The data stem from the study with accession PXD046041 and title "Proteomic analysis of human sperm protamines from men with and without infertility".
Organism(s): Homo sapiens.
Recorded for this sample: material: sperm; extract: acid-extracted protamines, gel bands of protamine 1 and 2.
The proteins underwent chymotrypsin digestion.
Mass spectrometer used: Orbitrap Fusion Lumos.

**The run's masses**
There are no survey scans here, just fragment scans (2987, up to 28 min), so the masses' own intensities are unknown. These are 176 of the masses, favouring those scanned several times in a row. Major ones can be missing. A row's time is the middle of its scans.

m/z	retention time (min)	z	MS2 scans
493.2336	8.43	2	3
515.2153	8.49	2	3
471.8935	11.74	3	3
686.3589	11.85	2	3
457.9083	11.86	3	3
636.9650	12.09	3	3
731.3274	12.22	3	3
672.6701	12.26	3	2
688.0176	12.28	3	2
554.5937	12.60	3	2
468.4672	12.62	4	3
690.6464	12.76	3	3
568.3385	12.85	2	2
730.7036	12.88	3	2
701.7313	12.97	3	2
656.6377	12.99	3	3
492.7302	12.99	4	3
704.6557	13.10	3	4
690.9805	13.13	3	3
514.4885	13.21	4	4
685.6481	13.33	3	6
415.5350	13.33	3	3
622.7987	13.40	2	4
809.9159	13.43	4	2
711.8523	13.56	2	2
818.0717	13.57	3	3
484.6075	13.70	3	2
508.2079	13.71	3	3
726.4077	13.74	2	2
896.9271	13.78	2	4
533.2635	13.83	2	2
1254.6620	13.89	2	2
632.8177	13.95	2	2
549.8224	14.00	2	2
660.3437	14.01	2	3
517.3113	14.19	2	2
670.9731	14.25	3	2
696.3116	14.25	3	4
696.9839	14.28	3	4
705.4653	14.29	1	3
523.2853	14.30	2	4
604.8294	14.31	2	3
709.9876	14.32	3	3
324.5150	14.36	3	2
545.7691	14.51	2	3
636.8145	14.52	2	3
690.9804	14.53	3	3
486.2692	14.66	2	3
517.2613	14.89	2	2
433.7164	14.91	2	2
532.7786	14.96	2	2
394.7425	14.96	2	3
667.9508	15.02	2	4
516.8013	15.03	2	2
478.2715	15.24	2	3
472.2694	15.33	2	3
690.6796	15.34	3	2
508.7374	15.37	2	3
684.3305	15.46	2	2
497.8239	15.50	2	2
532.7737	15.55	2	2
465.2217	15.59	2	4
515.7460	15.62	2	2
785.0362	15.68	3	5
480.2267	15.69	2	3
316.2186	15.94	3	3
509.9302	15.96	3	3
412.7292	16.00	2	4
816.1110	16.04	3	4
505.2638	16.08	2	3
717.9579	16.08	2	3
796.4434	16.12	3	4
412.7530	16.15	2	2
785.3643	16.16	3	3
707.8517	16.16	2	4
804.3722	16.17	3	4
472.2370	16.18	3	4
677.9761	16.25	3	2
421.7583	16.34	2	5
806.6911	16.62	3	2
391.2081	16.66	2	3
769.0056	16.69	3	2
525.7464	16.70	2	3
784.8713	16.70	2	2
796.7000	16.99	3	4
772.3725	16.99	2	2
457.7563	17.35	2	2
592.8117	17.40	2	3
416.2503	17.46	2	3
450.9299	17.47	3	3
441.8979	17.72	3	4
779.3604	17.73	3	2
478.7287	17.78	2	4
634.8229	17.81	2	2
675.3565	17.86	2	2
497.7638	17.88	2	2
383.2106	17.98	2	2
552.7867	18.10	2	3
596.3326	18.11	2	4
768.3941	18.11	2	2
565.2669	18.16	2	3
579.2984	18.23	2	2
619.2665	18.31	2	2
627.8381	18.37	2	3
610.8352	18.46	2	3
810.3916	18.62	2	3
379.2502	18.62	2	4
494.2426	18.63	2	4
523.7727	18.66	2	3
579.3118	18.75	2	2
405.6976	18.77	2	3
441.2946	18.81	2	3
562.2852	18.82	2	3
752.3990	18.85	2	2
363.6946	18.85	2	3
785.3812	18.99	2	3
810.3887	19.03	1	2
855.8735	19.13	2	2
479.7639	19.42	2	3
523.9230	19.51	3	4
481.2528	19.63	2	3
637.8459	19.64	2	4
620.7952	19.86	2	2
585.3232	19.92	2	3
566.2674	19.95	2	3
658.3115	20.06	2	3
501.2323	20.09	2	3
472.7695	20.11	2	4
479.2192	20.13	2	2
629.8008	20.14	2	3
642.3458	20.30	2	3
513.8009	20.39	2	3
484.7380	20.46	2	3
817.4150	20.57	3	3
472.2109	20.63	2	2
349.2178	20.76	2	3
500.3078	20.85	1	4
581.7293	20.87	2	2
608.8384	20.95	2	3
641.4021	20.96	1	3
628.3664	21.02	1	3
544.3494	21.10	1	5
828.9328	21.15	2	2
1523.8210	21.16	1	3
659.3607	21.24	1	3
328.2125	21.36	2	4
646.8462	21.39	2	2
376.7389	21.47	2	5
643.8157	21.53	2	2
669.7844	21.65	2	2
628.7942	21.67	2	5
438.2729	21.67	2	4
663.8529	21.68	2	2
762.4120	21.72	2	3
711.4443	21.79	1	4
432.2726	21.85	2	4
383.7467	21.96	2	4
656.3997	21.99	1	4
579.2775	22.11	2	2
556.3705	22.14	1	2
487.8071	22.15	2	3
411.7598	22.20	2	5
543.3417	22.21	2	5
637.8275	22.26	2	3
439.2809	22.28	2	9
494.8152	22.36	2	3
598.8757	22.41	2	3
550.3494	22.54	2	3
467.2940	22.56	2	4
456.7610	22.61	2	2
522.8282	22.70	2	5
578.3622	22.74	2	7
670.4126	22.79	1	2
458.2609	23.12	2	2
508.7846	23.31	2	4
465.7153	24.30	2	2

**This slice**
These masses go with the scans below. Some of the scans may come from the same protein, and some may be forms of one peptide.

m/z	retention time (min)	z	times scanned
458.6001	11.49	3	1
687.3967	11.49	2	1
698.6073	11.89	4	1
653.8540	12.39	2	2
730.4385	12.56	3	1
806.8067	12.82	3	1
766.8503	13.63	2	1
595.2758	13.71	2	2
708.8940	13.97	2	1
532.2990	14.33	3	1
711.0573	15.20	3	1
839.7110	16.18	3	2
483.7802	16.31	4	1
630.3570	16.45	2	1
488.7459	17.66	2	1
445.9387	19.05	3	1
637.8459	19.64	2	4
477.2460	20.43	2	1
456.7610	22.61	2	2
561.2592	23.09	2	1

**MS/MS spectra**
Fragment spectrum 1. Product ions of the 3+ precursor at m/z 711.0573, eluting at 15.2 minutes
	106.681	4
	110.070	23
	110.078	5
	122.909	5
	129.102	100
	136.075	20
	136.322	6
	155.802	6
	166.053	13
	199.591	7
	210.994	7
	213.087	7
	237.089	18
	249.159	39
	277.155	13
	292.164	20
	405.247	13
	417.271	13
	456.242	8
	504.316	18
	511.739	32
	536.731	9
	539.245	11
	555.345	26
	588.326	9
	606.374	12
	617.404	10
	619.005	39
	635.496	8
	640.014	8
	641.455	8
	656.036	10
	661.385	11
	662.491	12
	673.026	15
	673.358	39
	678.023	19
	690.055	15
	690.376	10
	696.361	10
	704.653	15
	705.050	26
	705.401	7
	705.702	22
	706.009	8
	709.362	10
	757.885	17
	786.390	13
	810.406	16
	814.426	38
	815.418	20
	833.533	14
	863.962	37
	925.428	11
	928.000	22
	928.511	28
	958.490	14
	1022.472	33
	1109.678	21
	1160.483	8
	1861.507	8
Candidates:
* IYKVLKQVHPDTGISSKAM[+15.9949]: 99%
From: Histone H2B type 1-A (H2BC1, Q96A08)
Fragment assignments: 166.053 y1+ | 237.089 y2+ | 539.245 y5+ | 709.362 y7+ | 810.406 y8+ | 925.428 y9+ | 1022.472 y10+ | 511.739 y10++ | 757.885 y14++ | 814.426 y15++ | 863.962 y16++ | 928.000 y17++ | 619.005 y17+++ | 673.358 y18+++ | 277.155 b2+ | 405.247 b3+ | 504.316 b4+ | 617.404 b5+ | 1109.678 b9+ | 555.345 b9++ | 661.385 b11++ | 249.159 a2+ | 705.050 precursor-H2O+++ | 213.087 int PD | 292.164 int YK | 110.070 H immonium | 136.075 Y immonium

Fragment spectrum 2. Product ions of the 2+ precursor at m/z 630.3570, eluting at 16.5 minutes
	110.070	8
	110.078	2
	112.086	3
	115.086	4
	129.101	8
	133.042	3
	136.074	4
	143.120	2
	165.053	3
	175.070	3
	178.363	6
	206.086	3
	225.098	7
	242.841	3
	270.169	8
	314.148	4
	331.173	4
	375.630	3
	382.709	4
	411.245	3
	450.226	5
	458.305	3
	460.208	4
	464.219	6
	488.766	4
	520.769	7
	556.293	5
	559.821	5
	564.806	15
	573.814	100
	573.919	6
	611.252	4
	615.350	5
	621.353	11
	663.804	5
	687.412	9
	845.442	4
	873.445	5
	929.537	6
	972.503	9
Candidates:
* SSREIQTAVRL: 99%
From: Histone H2B type 1-A (H2BC1, Q96A08)
Fragment assignments: 458.305 y4+ | 687.412 y6+ | 929.537 y8+ | 175.070 b2+ | 331.173 b3+ | 460.208 b4+ | 873.445 b8+ | 972.503 b9+ | 564.806 b10++ | 314.148 b3-NH3+ | 556.293 b10-NH3++ | 845.442 a8+ | 621.353 precursor-H2O++ | 112.086 R-NH3 immonium

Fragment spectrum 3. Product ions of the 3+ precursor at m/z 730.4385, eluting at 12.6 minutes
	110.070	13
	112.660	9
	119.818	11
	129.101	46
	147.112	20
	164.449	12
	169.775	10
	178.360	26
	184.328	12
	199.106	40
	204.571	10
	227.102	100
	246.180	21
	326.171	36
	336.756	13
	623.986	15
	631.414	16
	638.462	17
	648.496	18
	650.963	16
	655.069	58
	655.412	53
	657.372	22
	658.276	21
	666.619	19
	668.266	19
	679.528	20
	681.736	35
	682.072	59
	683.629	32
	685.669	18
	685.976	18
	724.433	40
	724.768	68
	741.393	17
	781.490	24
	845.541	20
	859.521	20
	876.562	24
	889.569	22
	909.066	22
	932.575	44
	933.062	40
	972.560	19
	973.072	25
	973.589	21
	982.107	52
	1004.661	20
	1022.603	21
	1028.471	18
Candidates:
* PEVSSKGATISKKGFKKAVVK: 90%
From: Histone H2B type 1-A (H2BC1, Q96A08)
Fragment assignments: 147.112 y1+ | 246.180 y2+ | 876.562 y8+ | 1004.661 y9+ | 781.490 y15++ | 845.541 y16++ | 932.575 y18++ | 982.107 y19++ | 655.069 y19+++ | 227.102 b2+ | 326.171 b3+ | 657.372 b13++ | 972.560 b19++ | 129.101 y1-H2O+ | 973.589 y19-NH3++ | 199.106 a2+ | 724.433 precursor-H2O+++ | 724.768 precursor-NH3+++

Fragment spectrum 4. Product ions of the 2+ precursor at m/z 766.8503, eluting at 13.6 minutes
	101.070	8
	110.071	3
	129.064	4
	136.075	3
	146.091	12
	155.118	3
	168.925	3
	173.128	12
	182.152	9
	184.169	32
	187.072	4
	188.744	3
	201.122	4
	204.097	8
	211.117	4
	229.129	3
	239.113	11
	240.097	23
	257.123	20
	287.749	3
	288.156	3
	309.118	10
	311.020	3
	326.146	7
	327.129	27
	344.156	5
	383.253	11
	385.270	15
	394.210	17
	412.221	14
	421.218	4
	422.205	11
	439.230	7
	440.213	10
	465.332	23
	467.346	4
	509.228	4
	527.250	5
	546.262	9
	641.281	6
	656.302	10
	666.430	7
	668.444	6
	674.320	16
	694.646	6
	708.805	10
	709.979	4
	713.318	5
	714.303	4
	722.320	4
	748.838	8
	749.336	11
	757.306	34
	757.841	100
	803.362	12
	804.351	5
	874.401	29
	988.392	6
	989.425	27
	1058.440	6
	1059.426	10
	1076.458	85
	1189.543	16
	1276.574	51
Candidates:
* QQSISDAEQRGENA: 99%
From: Keratin, type II cytoskeletal 1 (KRT1, P04264) (or a close relative), a common contaminant
Fragment assignments: 204.097 y2+ | 546.262 y5+ | 674.320 y6+ | 803.362 y7+ | 874.401 y8+ | 989.425 y9+ | 1076.458 y10+ | 1189.543 y11+ | 1276.574 y12+ | 257.123 b2+ | 344.156 b3+ | 722.320 b13++ | 187.072 y2-NH3+ | 1058.440 y10-H2O+ | 1059.426 y10-NH3+ | 239.113 b2-H2O+ | 240.097 b2-NH3+ | 326.146 b3-H2O+ | 327.129 b3-NH3+ | 439.230 b4-H2O+ | 440.213 b4-NH3+ | 527.250 b5-NH3+ | 101.070 a1+ | 229.129 a2+ | 757.841 precursor-H2O++ | 173.128 int SI-CO | 201.122 int SI | 288.156 int SIS

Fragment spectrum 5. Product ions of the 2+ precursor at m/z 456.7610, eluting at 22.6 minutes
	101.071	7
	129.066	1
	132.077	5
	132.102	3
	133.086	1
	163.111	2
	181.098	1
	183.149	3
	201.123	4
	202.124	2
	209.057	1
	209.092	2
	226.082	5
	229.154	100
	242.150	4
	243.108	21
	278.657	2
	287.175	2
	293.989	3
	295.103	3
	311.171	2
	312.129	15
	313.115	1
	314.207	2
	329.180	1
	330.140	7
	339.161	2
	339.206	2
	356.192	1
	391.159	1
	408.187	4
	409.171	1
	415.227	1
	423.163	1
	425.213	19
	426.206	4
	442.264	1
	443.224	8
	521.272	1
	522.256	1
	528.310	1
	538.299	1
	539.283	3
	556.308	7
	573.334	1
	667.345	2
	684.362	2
Candidates:
* NQSLLQPL: 99%
From: Keratin, type II cytoskeletal 1 (KRT1, P04264) (or a close relative), a common contaminant
Fragment assignments: 132.102 y1+ | 229.154 y2+ | 243.108 b2+ | 330.140 b3+ | 443.224 b4+ | 556.308 b5+ | 684.362 b6+ | 226.082 b2-NH3+ | 312.129 b3-H2O+ | 313.115 b3-NH3+ | 425.213 b4-H2O+ | 538.299 b5-H2O+ | 539.283 b5-NH3+ | 667.345 b6-NH3+ | 415.227 a4+ | 528.310 a5+ | 201.123 int SL | 242.150 int LQ | 311.171 int QSL-H2O | 314.207 int SLL | 329.180 int QSL | 442.264 int QSLL | 101.071 Q immonium

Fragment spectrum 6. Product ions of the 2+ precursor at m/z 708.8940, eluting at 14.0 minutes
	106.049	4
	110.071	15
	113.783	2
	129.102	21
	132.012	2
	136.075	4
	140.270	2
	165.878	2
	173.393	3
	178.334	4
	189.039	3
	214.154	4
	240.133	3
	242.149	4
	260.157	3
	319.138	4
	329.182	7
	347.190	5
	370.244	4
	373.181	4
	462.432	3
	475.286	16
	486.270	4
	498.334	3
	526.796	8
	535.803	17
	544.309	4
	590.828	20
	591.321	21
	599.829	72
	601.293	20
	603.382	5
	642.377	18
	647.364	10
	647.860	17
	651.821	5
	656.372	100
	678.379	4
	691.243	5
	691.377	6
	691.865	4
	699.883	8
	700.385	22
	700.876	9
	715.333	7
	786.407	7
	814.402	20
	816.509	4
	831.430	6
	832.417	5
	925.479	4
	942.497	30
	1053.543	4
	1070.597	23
Candidates:
* RSEIDNVKKQIS: 99%
From: Keratin, type II cytoskeletal 1 (KRT1, P04264) (or a close relative), a common contaminant
Fragment assignments: 106.049 y1+ | 347.190 y3+ | 475.286 y4+ | 603.382 y5+ | 373.181 b3+ | 486.270 b4+ | 601.293 b5+ | 715.333 b6+ | 814.402 b7+ | 942.497 b8+ | 1070.597 b9+ | 535.803 b9++ | 599.829 b10++ | 656.372 b11++ | 329.182 y3-H2O+ | 925.479 b8-NH3+ | 526.796 b9-H2O++ | 590.828 b10-H2O++ | 591.321 b10-NH3++ | 647.364 b11-H2O++ | 647.860 b11-NH3++ | 786.407 a7+ | 699.883 precursor-H2O++ | 700.385 precursor-NH3++ | 214.154 int QI-CO | 242.149 int QI | 370.244 int KQI

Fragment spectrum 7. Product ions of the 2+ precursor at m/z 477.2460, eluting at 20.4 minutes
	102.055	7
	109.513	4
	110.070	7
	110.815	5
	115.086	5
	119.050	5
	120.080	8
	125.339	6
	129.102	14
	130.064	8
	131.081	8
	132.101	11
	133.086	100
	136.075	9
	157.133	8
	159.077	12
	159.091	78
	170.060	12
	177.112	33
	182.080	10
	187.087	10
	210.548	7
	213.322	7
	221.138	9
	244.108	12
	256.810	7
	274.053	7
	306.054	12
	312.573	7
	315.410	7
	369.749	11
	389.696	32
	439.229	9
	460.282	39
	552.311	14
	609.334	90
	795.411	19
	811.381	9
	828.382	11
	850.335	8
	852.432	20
Candidates:
* TGWGLTRY: 99%
From: Chymotrypsinogen A (P00766, Bos taurus), a common contaminant
Fragment assignments: 182.080 y1+ | 439.229 y3+ | 552.311 y4+ | 609.334 y5+ | 795.411 y6+ | 852.432 y7+ | 159.077 b2+ | 389.696 y6-NH3++ | 131.081 a2+ | 244.108 int GW | 136.075 Y immonium | 159.091 W immonium

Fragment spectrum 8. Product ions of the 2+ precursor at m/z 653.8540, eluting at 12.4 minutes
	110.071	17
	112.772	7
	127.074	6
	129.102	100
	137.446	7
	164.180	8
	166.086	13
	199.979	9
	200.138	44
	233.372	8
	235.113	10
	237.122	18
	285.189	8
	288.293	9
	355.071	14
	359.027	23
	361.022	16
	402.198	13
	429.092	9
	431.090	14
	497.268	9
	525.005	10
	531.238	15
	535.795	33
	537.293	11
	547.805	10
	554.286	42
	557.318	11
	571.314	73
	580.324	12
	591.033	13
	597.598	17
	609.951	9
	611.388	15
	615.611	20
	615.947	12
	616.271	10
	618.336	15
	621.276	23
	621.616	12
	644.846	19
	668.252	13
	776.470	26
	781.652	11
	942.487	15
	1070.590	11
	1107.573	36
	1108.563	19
Candidates:
* AKSDEPKKSVAF: 99%
From: Histone H1.0 (H1-0, P07305)
Fragment assignments: 166.086 y1+ | 237.122 y2+ | 776.470 y7+ | 1107.573 y10+ | 554.286 y10++ | 618.336 y11++ | 200.138 b2+ | 402.198 b4+ | 531.238 b5+ | 1070.590 b10+ | 535.795 b10++ | 571.314 b11++ | 644.846 precursor-H2O++ | 611.388 int PKKSVA

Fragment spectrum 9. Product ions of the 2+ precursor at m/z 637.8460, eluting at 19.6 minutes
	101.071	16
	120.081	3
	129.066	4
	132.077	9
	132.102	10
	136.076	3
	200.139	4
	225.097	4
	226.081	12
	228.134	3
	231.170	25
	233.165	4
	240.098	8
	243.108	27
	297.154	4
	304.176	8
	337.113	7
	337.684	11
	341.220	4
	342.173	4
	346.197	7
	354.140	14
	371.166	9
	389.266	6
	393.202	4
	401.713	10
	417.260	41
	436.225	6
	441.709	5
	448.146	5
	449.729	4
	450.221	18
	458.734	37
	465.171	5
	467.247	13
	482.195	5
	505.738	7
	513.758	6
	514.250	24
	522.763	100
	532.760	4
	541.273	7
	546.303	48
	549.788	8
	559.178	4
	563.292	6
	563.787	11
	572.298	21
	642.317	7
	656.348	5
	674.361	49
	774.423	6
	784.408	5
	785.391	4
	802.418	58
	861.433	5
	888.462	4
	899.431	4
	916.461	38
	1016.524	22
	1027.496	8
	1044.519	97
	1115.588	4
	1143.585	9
Candidates:
* RFLEQQNQVL: 99%
From: Keratin, type II cytoskeletal 1 (KRT1, P04264) (or a close relative), a common contaminant
Fragment assignments: 132.102 y1+ | 231.170 y2+ | 304.176 b2+ | 417.260 b3+ | 546.303 b4+ | 674.361 b5+ | 337.684 b5++ | 802.418 b6+ | 401.713 b6++ | 916.461 b7+ | 458.734 b7++ | 1044.519 b8+ | 522.763 b8++ | 1143.585 b9+ | 572.298 b9++ | 341.220 y3-H2O+ | 656.348 b5-H2O+ | 784.408 b6-H2O+ | 785.391 b6-NH3+ | 393.202 b6-NH3++ | 899.431 b7-NH3+ | 449.729 b7-H2O++ | 450.221 b7-NH3++ | 1027.496 b8-NH3+ | 513.758 b8-H2O++ | 514.250 b8-NH3++ | 563.292 b9-H2O++ | 563.787 b9-NH3++ | 389.266 a3+ | 774.423 a6+ | 888.462 a7+ | 1016.524 a8+ | 1115.588 a9+ | 200.139 int QV-CO | 228.134 int QV | 243.108 int QN | 371.166 int QQN | 101.071 Q immonium | 120.081 F immonium

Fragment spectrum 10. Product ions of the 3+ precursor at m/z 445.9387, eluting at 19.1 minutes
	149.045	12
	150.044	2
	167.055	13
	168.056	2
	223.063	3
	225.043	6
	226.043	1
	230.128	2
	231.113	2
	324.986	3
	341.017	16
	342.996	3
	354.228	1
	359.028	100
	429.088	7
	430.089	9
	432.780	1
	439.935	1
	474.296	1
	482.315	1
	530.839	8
Candidates:
* QFPVGRIHRLL: 90%
From: Histone H2A type 1-A (H2AC1, Q96QV6)
Fragment assignments: 432.780 y7++ | 482.315 y8++ | 530.839 y9++ | 354.228 y9+++ | 439.935 precursor-H2O+++

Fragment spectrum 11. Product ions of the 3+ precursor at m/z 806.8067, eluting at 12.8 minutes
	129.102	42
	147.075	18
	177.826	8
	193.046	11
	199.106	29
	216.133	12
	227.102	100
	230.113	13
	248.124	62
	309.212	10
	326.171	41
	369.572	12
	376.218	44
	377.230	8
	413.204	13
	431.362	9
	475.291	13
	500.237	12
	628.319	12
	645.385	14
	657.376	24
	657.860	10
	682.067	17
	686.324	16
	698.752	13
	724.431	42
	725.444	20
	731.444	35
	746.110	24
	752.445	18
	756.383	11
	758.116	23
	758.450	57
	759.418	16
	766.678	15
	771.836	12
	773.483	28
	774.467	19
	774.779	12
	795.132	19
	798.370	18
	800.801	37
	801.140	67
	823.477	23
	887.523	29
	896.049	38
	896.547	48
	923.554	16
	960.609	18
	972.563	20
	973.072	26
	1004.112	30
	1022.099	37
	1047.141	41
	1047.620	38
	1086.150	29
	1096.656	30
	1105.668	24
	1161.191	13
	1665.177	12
Against scan 3, the neutral mass is about 229.10 Da heavier. Shared peaks include scan 3's b2+, b3+, b13++ and b19++. Moved by the same mass, divided by the ion's charge: scan 3's y1+ to 376.218 (y3+ here), y2+ to 475.291 (y4+ here), y8+ to 1105.668 (y10+ here), y15++ to 896.049 (y17++ here), y18++ to 1047.141 (y20++ here).
Candidates:
* PEVSSKGATISKKGFKKAVVKTQ: 99%
From: Histone H2B type 1-A (H2BC1, Q96A08)
Fragment assignments: 147.075 y1+ | 248.124 y2+ | 376.218 y3+ | 475.291 y4+ | 645.385 y6+ | 773.483 y7+ | 1105.668 y10+ | 896.049 y17++ | 1047.141 y20++ | 1096.656 y21++ | 731.444 y21+++ | 1161.191 y22++ | 227.102 b2+ | 326.171 b3+ | 413.204 b4+ | 500.237 b5+ | 628.319 b6+ | 756.383 b8+ | 657.376 b13++ | 759.418 b15++ | 823.477 b16++ | 887.523 b17++ | 972.563 b19++ | 1022.099 b20++ | 1086.150 b21++ | 230.113 y2-H2O+ | 199.106 a2+ | 800.801 precursor-H2O+++ | 801.140 precursor-NH3+++ | 216.133 int SK | 896.547 y17++ iso1 | 973.072 b19++ iso1

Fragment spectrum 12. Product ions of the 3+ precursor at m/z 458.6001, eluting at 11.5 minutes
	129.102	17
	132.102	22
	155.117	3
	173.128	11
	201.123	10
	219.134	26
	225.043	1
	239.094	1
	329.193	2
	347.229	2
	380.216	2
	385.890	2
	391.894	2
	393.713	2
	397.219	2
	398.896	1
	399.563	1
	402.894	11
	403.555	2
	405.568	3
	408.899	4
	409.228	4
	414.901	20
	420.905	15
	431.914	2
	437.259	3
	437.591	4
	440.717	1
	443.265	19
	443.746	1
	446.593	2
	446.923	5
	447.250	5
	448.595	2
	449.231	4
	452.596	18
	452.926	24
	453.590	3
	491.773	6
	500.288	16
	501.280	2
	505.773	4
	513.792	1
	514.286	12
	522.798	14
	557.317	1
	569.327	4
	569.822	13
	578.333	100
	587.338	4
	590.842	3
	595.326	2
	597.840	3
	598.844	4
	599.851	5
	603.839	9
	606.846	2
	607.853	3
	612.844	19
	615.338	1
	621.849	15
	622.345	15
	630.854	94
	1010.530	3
Candidates:
* KSREREQIKSL: 99%
From: Keratin, type II cytoskeletal 1 (KRT1, P04264) (or a close relative), a common contaminant
Fragment assignments: 132.102 y1+ | 219.134 y2+ | 347.229 y3+ | 437.259 y7++ | 501.280 b4+ | 329.193 b5++ | 393.713 b6++ | 514.286 b8++ | 578.333 b9++ | 621.849 b10++ | 201.123 y2-H2O+ | 449.231 b7-NH3++ | 1010.530 b8-NH3+ | 505.773 b8-NH3++ | 569.327 b9-H2O++ | 569.822 b9-NH3++ | 612.844 b10-H2O++ | 452.596 precursor-H2O+++ | 452.926 precursor-NH3+++ | 622.345 b10++ iso1

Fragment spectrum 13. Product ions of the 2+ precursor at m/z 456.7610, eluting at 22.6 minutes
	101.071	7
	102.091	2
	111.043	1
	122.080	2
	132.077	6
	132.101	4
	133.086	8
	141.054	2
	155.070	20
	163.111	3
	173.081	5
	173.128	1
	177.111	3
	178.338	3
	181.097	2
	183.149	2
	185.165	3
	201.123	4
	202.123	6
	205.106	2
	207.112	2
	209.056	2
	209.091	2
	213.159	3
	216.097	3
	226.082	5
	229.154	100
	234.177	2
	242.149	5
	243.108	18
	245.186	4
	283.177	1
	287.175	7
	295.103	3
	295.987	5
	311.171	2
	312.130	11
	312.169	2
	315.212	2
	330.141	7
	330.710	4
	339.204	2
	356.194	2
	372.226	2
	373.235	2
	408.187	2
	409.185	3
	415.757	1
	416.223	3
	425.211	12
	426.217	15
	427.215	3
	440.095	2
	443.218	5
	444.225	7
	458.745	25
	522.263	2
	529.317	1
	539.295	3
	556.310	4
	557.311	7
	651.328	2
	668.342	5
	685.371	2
Same precursor as scan 5 and at about the same time. The peaks in common include that scan's b2+, b3+, b4+, b5+, y1+ and y2+.
Candidates:
* NQSLLQPL: 99%
From: Keratin, type II cytoskeletal 1 (KRT1, P04264) (or a close relative), a common contaminant
Fragment assignments: 132.101 y1+ | 229.154 y2+ | 243.108 b2+ | 330.141 b3+ | 443.218 b4+ | 556.310 b5+ | 339.204 y3-H2O+ | 226.082 b2-NH3+ | 312.130 b3-H2O+ | 425.211 b4-H2O+ | 173.128 int SL-CO | 201.123 int SL | 216.097 int QS | 242.149 int LQ | 101.071 Q immonium

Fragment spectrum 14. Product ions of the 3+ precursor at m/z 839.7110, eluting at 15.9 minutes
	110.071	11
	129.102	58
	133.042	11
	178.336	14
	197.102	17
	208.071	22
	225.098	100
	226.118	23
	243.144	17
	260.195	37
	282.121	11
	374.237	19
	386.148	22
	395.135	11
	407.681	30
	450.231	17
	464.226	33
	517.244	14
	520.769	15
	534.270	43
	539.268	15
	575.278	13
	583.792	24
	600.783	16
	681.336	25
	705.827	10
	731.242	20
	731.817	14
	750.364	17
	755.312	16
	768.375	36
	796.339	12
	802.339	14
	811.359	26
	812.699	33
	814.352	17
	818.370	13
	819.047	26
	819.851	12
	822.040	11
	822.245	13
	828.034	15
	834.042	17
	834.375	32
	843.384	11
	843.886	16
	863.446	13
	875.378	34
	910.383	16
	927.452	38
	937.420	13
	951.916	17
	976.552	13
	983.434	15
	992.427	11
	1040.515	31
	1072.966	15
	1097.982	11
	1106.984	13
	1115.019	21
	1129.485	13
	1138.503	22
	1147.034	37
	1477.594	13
Candidates:
* SHGTRM[+15.9949]QIIC[+57.0215]C[+47.9847]RNQSFC[+57.0215]NKI: 85%
From: Acrosomal protein SP-10 (ACRV1, P26436)
Fragment assignments: 260.195 y2+ | 374.237 y3+ | 534.270 y4+ | 681.336 y5+ | 768.375 y6+ | 583.792 y9++ | 1477.594 y11+ | 1147.034 y18++ | 225.098 b2+ | 282.121 b3+ | 539.268 b5+ | 814.352 b7+ | 407.681 b7++ | 927.452 b8+ | 464.226 b8++ | 1040.515 b9+ | 520.769 b9++ | 600.783 b10++ | 811.359 b13++ | 875.378 b14++ | 992.427 b16++ | 1129.485 b18++ | 517.244 y4-NH3+ | 750.364 y6-H2O+ | 575.278 y9-NH3++ | 843.384 y13-H2O++ | 843.886 y13-NH3++ | 1115.019 y18-CH4SO++ | 1138.503 y18-NH3++ | 796.339 b7-H2O+ | 863.446 b8-CH4SO+ | 802.339 b13-H2O++ | 910.383 b15-NH3++ | 983.434 b16-H2O++ | 197.102 a2+ | 834.042 precursor-NH3+++ | 243.144 int NK | 395.135 int SFC[+57.0215] | 110.071 H immonium | 133.042 C(cam) immonium | 834.375 precursor-NH3+++ iso1

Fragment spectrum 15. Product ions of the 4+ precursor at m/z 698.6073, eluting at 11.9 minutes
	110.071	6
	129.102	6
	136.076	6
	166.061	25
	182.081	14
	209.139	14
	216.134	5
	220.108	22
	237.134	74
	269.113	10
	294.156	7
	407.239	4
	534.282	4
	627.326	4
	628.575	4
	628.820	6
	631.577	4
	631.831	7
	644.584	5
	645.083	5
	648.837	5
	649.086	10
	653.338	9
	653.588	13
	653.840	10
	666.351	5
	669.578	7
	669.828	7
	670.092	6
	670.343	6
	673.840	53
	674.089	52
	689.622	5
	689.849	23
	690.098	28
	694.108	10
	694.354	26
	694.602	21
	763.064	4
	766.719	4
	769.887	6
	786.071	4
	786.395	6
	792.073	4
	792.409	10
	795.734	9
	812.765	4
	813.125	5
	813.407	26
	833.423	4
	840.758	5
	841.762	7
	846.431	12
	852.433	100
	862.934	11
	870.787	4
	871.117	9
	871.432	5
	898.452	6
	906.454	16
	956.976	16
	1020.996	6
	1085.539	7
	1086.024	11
Candidates:
* VHGLSKEQTSVSGAQKGRKQGGSQSSY: 99%
From: Semenogelin-1 (SEMG1, P04279)
Fragment assignments: 182.081 y1+ | 269.113 y2+ | 769.887 y15++ | 813.407 y16++ | 862.934 y17++ | 906.454 y18++ | 956.976 y19++ | 1020.996 y20++ | 1085.539 y21++ | 766.719 y22+++ | 795.734 y23+++ | 833.423 y24+++ | 852.433 y25+++ | 673.840 y26++++ | 237.134 b2+ | 294.156 b3+ | 407.239 b4+ | 534.282 b10++ | 627.326 b12++ | 812.765 b24+++ | 841.762 b25+++ | 870.787 b26+++ | 209.139 a2+ | 694.108 precursor-H2O++++ | 694.354 precursor-NH3++++ | 216.134 int SK | 110.071 H immonium | 136.076 Y immonium | 674.089 y26++++ iso1 | 694.602 precursor-NH3++++ iso1 | 871.117 b26+++ iso1

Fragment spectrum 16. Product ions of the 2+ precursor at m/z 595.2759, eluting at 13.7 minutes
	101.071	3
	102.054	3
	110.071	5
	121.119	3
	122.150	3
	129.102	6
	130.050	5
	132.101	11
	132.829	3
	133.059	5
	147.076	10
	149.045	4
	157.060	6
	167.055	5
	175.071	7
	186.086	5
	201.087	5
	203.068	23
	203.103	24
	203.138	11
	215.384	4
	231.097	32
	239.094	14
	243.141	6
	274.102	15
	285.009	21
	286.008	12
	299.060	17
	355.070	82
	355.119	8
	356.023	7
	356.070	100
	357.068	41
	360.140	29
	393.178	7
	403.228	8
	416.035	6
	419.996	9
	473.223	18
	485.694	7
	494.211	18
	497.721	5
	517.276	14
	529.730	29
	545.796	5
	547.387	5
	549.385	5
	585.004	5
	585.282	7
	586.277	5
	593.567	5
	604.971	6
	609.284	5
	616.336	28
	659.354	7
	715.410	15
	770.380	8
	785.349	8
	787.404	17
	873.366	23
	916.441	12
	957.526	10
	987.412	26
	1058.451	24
Candidates:
* SDAEQRGENAL: 99%
From: Keratin, type II cytoskeletal 1 (KRT1, P04264) (or a close relative), a common contaminant
Fragment assignments: 132.101 y1+ | 203.138 y2+ | 659.354 y6+ | 787.404 y7+ | 916.441 y8+ | 203.068 b2+ | 274.102 b3+ | 873.366 b8+ | 987.412 b9+ | 494.211 b9++ | 1058.451 b10+ | 529.730 b10++ | 770.380 y7-NH3+ | 485.694 b9-NH3++ | 175.071 a2+ | 586.277 precursor-H2O++ | 101.071 Q immonium | 102.054 E immonium

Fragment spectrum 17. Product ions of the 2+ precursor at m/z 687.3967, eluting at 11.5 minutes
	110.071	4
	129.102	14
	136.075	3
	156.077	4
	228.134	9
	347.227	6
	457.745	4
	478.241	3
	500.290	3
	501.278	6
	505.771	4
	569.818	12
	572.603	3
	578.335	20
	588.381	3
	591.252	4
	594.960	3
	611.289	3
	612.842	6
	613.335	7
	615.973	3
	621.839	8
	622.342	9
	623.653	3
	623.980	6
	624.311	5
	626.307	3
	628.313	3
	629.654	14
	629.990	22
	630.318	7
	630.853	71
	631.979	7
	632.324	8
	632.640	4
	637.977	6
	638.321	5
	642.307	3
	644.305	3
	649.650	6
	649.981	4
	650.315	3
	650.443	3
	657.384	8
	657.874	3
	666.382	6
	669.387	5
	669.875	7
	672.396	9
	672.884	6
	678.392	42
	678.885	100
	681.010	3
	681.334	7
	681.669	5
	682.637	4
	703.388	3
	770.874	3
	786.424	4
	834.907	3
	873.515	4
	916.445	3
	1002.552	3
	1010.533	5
The same neutral mass as scan 12, in a different charge state and at about the same time. Recurring here: that scan's b4+, b9++, b10++ and y3+.
Candidates:
* KSREREQIKSL: 99%
From: Keratin, type II cytoskeletal 1 (KRT1, P04264) (or a close relative), a common contaminant
Fragment assignments: 347.227 y3+ | 588.381 y5+ | 873.515 y7+ | 1002.552 y8+ | 501.278 b4+ | 657.384 b5+ | 786.424 b6+ | 457.745 b7++ | 578.335 b9++ | 621.839 b10++ | 1010.533 b8-NH3+ | 505.771 b8-NH3++ | 569.818 b9-NH3++ | 612.842 b10-H2O++ | 613.335 b10-NH3++ | 678.392 precursor-H2O++ | 678.885 precursor-NH3++ | 622.342 b10++ iso1

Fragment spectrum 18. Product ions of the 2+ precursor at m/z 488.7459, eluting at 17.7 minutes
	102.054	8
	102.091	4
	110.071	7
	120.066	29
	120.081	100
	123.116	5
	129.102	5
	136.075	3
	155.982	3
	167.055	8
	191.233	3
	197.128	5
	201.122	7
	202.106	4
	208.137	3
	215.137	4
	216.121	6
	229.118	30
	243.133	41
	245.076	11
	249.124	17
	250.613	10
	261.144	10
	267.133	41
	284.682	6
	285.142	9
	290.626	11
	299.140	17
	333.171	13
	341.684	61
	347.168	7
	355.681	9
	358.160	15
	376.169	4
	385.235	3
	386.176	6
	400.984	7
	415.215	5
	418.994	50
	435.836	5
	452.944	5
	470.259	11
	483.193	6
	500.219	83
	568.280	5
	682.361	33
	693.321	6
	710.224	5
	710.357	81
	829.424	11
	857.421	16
Candidates:
* NDRNPLFT: 99%
From: Semenogelin-1 (SEMG1, P04279)
Fragment assignments: 120.066 y1+ | 267.133 y2+ | 386.176 b3+ | 500.219 b4+ | 250.613 b4++ | 299.140 b5++ | 710.357 b6+ | 355.681 b6++ | 857.421 b7+ | 102.054 y1-H2O+ | 249.124 y2-H2O+ | 483.193 b4-NH3+ | 290.626 b5-NH3++ | 347.168 b6-NH3++ | 682.361 a6+ | 829.424 a7+ | 120.081 F immonium

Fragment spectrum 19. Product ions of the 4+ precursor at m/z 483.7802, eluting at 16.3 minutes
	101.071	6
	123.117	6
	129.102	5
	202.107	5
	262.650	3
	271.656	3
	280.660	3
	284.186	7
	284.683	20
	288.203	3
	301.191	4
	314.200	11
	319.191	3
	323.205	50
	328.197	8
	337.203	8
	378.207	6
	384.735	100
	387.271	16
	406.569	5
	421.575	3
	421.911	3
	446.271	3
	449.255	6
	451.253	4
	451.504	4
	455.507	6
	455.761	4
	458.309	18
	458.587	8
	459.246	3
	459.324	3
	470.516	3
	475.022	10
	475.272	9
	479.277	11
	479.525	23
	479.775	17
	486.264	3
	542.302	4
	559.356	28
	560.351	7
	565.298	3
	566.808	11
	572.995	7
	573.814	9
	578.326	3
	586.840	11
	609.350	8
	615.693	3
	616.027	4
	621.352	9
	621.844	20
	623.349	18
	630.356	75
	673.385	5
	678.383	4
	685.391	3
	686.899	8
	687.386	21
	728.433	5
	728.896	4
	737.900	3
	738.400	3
Candidates:
* SKRSTISSREIQTAVRL: 99%
From: Histone H2B type 1-A (H2BC1, Q96A08)
Fragment assignments: 288.203 y2+ | 387.271 y3+ | 458.309 y4+ | 559.356 y5+ | 586.840 y10++ | 630.356 y11++ | 686.899 y12++ | 572.995 y15+++ | 615.693 y16+++ | 280.660 b5++ | 337.203 b6++ | 566.808 b10++ | 378.207 b10+++ | 623.349 b11++ | 458.587 b12+++ | 737.900 b13++ | 578.326 y10-NH3++ | 621.352 y11-H2O++ | 621.844 y11-NH3++ | 542.302 b5-H2O+ | 271.656 b5-H2O++ | 328.197 b6-H2O++ | 728.896 b13-H2O++ | 479.277 precursor-H2O++++ | 479.525 precursor-NH3++++ | 486.264 int SREI | 101.071 Q immonium | 479.775 precursor-NH3++++ iso1 | 616.027 y16+++ iso1 | 738.400 b13++ iso1

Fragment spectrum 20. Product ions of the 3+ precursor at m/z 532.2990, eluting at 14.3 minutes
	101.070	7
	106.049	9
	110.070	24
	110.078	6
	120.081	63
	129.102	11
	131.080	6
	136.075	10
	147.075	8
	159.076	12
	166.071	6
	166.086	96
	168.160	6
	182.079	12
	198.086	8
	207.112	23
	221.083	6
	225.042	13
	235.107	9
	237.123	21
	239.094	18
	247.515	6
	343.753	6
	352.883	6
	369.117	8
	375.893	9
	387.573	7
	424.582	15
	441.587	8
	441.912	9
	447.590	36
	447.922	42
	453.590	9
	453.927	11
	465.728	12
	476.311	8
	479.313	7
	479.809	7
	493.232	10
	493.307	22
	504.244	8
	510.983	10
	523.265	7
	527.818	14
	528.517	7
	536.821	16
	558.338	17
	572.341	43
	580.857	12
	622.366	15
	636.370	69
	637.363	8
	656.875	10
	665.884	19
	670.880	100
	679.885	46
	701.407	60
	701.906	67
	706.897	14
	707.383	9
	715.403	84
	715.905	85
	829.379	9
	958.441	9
Candidates:
* RGKPRPPPVSAQSAF: 90%
From: Cilia- and flagella-associated protein 90 (CFAP90, A4QMS7)
Fragment assignments: 166.086 y1+ | 237.123 y2+ | 493.307 b9++ | 536.821 b10++ | 572.341 b11++ | 636.370 b12++ | 679.885 b13++ | 715.403 b14++ | 527.818 b10-H2O++ | 670.880 b13-H2O++ | 706.897 b14-NH3++ | 131.080 int SA-CO | 159.076 int SA | 101.070 Q immonium | 120.081 F immonium | 715.905 b14++ iso1

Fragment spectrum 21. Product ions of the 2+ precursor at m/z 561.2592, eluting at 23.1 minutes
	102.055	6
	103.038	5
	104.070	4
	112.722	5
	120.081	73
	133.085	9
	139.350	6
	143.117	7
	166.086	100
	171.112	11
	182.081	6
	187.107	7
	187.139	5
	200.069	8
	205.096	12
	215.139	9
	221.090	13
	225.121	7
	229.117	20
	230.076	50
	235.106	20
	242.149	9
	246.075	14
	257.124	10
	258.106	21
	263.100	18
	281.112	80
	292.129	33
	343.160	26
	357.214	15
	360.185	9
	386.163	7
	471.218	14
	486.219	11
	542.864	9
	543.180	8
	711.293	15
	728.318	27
Candidates:
* DNLQQEIDF: 99%
From: Keratin, type II cytoskeletal 1 (KRT1, P04264) (or a close relative), a common contaminant
Fragment assignments: 166.086 y1+ | 281.112 y2+ | 230.076 b2+ | 343.160 b3+ | 471.218 b4+ | 728.318 b6+ | 263.100 y2-H2O+ | 711.293 b6-NH3+ | 229.117 int ID | 242.149 int LQ | 257.124 int QQ | 258.106 int QE | 386.163 int QQE | 486.219 int QEID | 102.055 E immonium | 120.081 F immonium

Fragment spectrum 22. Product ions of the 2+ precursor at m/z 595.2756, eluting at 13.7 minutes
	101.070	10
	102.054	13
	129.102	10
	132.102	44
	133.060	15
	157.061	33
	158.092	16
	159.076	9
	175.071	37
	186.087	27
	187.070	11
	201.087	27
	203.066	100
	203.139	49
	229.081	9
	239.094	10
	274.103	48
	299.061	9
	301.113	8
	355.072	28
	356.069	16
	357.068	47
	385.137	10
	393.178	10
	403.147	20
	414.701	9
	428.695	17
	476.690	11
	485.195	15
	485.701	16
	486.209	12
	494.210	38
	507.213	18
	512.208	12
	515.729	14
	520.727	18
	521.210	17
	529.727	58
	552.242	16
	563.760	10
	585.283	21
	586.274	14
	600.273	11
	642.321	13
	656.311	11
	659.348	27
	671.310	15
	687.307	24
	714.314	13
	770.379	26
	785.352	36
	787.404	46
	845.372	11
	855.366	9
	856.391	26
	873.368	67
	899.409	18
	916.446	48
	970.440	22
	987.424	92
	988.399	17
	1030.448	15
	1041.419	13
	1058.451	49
Same precursor as scan 16 and at about the same time. The peaks in common include that scan's b9++, b10+, b10++, y1+, y2+, y6+, y7+ and y8+.
Candidates:
* SDAEQRGENAL: 99%
From: Keratin, type II cytoskeletal 1 (KRT1, P04264) (or a close relative), a common contaminant
Fragment assignments: 132.102 y1+ | 203.139 y2+ | 659.348 y6+ | 787.404 y7+ | 916.446 y8+ | 203.066 b2+ | 274.103 b3+ | 403.147 b4+ | 687.307 b6+ | 873.368 b8+ | 494.210 b9++ | 1058.451 b10+ | 529.727 b10++ | 642.321 y6-NH3+ | 770.379 y7-NH3+ | 385.137 b4-H2O+ | 855.366 b8-H2O+ | 485.701 b9-NH3++ | 1041.419 b10-NH3+ | 520.727 b10-H2O++ | 521.210 b10-NH3++ | 175.071 a2+ | 845.372 a8+ | 1030.448 a10+ | 586.274 precursor-H2O++ | 158.092 int NA-CO | 159.076 int DA-CO | 186.087 int NA | 187.070 int DA | 201.087 int AE | 301.113 int GEN | 101.070 Q immonium | 102.054 E immonium

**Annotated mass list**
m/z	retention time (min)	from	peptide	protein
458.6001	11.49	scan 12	KSREREQIKSL	KRT1 (or a close relative), a contaminant
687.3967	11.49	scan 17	KSREREQIKSL	KRT1 (or a close relative), a contaminant
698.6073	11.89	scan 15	VHGLSKEQTSVSGAQKGRKQGGSQSSY	SEMG1
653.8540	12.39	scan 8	AKSDEPKKSVAF	H1-0
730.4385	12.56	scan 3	PEVSSKGATISKKGFKKAVVK	H2BC1
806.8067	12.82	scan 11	PEVSSKGATISKKGFKKAVVKTQ	H2BC1
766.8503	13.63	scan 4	QQSISDAEQRGENA	KRT1 (or a close relative), a contaminant
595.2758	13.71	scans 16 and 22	SDAEQRGENAL	KRT1 (or a close relative), a contaminant
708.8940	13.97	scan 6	RSEIDNVKKQIS	KRT1 (or a close relative), a contaminant
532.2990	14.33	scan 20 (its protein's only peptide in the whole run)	RGKPRPPPVSAQSAF	CFAP90 (rests on one peptide)
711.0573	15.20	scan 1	IYKVLKQVHPDTGISSKAM[+15.9949]	H2BC1
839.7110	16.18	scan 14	SHGTRM[+15.9949]QIIC[+57.0215]C[+47.9847]RNQSFC[+57.0215]NKI	ACRV1
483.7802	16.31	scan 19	SKRSTISSREIQTAVRL	H2BC1
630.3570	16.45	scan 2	SSREIQTAVRL	H2BC1
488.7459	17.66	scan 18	NDRNPLFT	SEMG1
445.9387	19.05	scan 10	QFPVGRIHRLL	H2AC1
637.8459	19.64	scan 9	RFLEQQNQVL	KRT1 (or a close relative), a contaminant
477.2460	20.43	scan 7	TGWGLTRY	Chymotrypsinogen A (P00766) of Bos taurus, a contaminant
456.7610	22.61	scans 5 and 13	NQSLLQPL	KRT1 (or a close relative), a contaminant
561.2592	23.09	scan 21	DNLQQEIDF	KRT1 (or a close relative), a contaminant

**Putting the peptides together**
- Scans 1, 2, 3, 11 and 19: 5 peptides of Histone H2B type 1-A (H2BC1, Q96A08). These scans cover residues 2-24, 43-61 and 86-102 of its 127 residues.
- Scans 4, 5, 6, 9, 12, 13, 16, 17, 21 and 22: 7 peptides of Keratin, type II cytoskeletal 1 (KRT1, P04264), a common contaminant. These scans cover residues 158-165, 177-187, 199-208, 306-314, 409-420 and 423-437 of its 644 residues. 2 of the peptides could also come from a close relative.
- Scans 15 and 18: 2 peptides of Semenogelin-1 (SEMG1, P04279). These scans cover residues 168-194 and 455-462 of its 462 residues.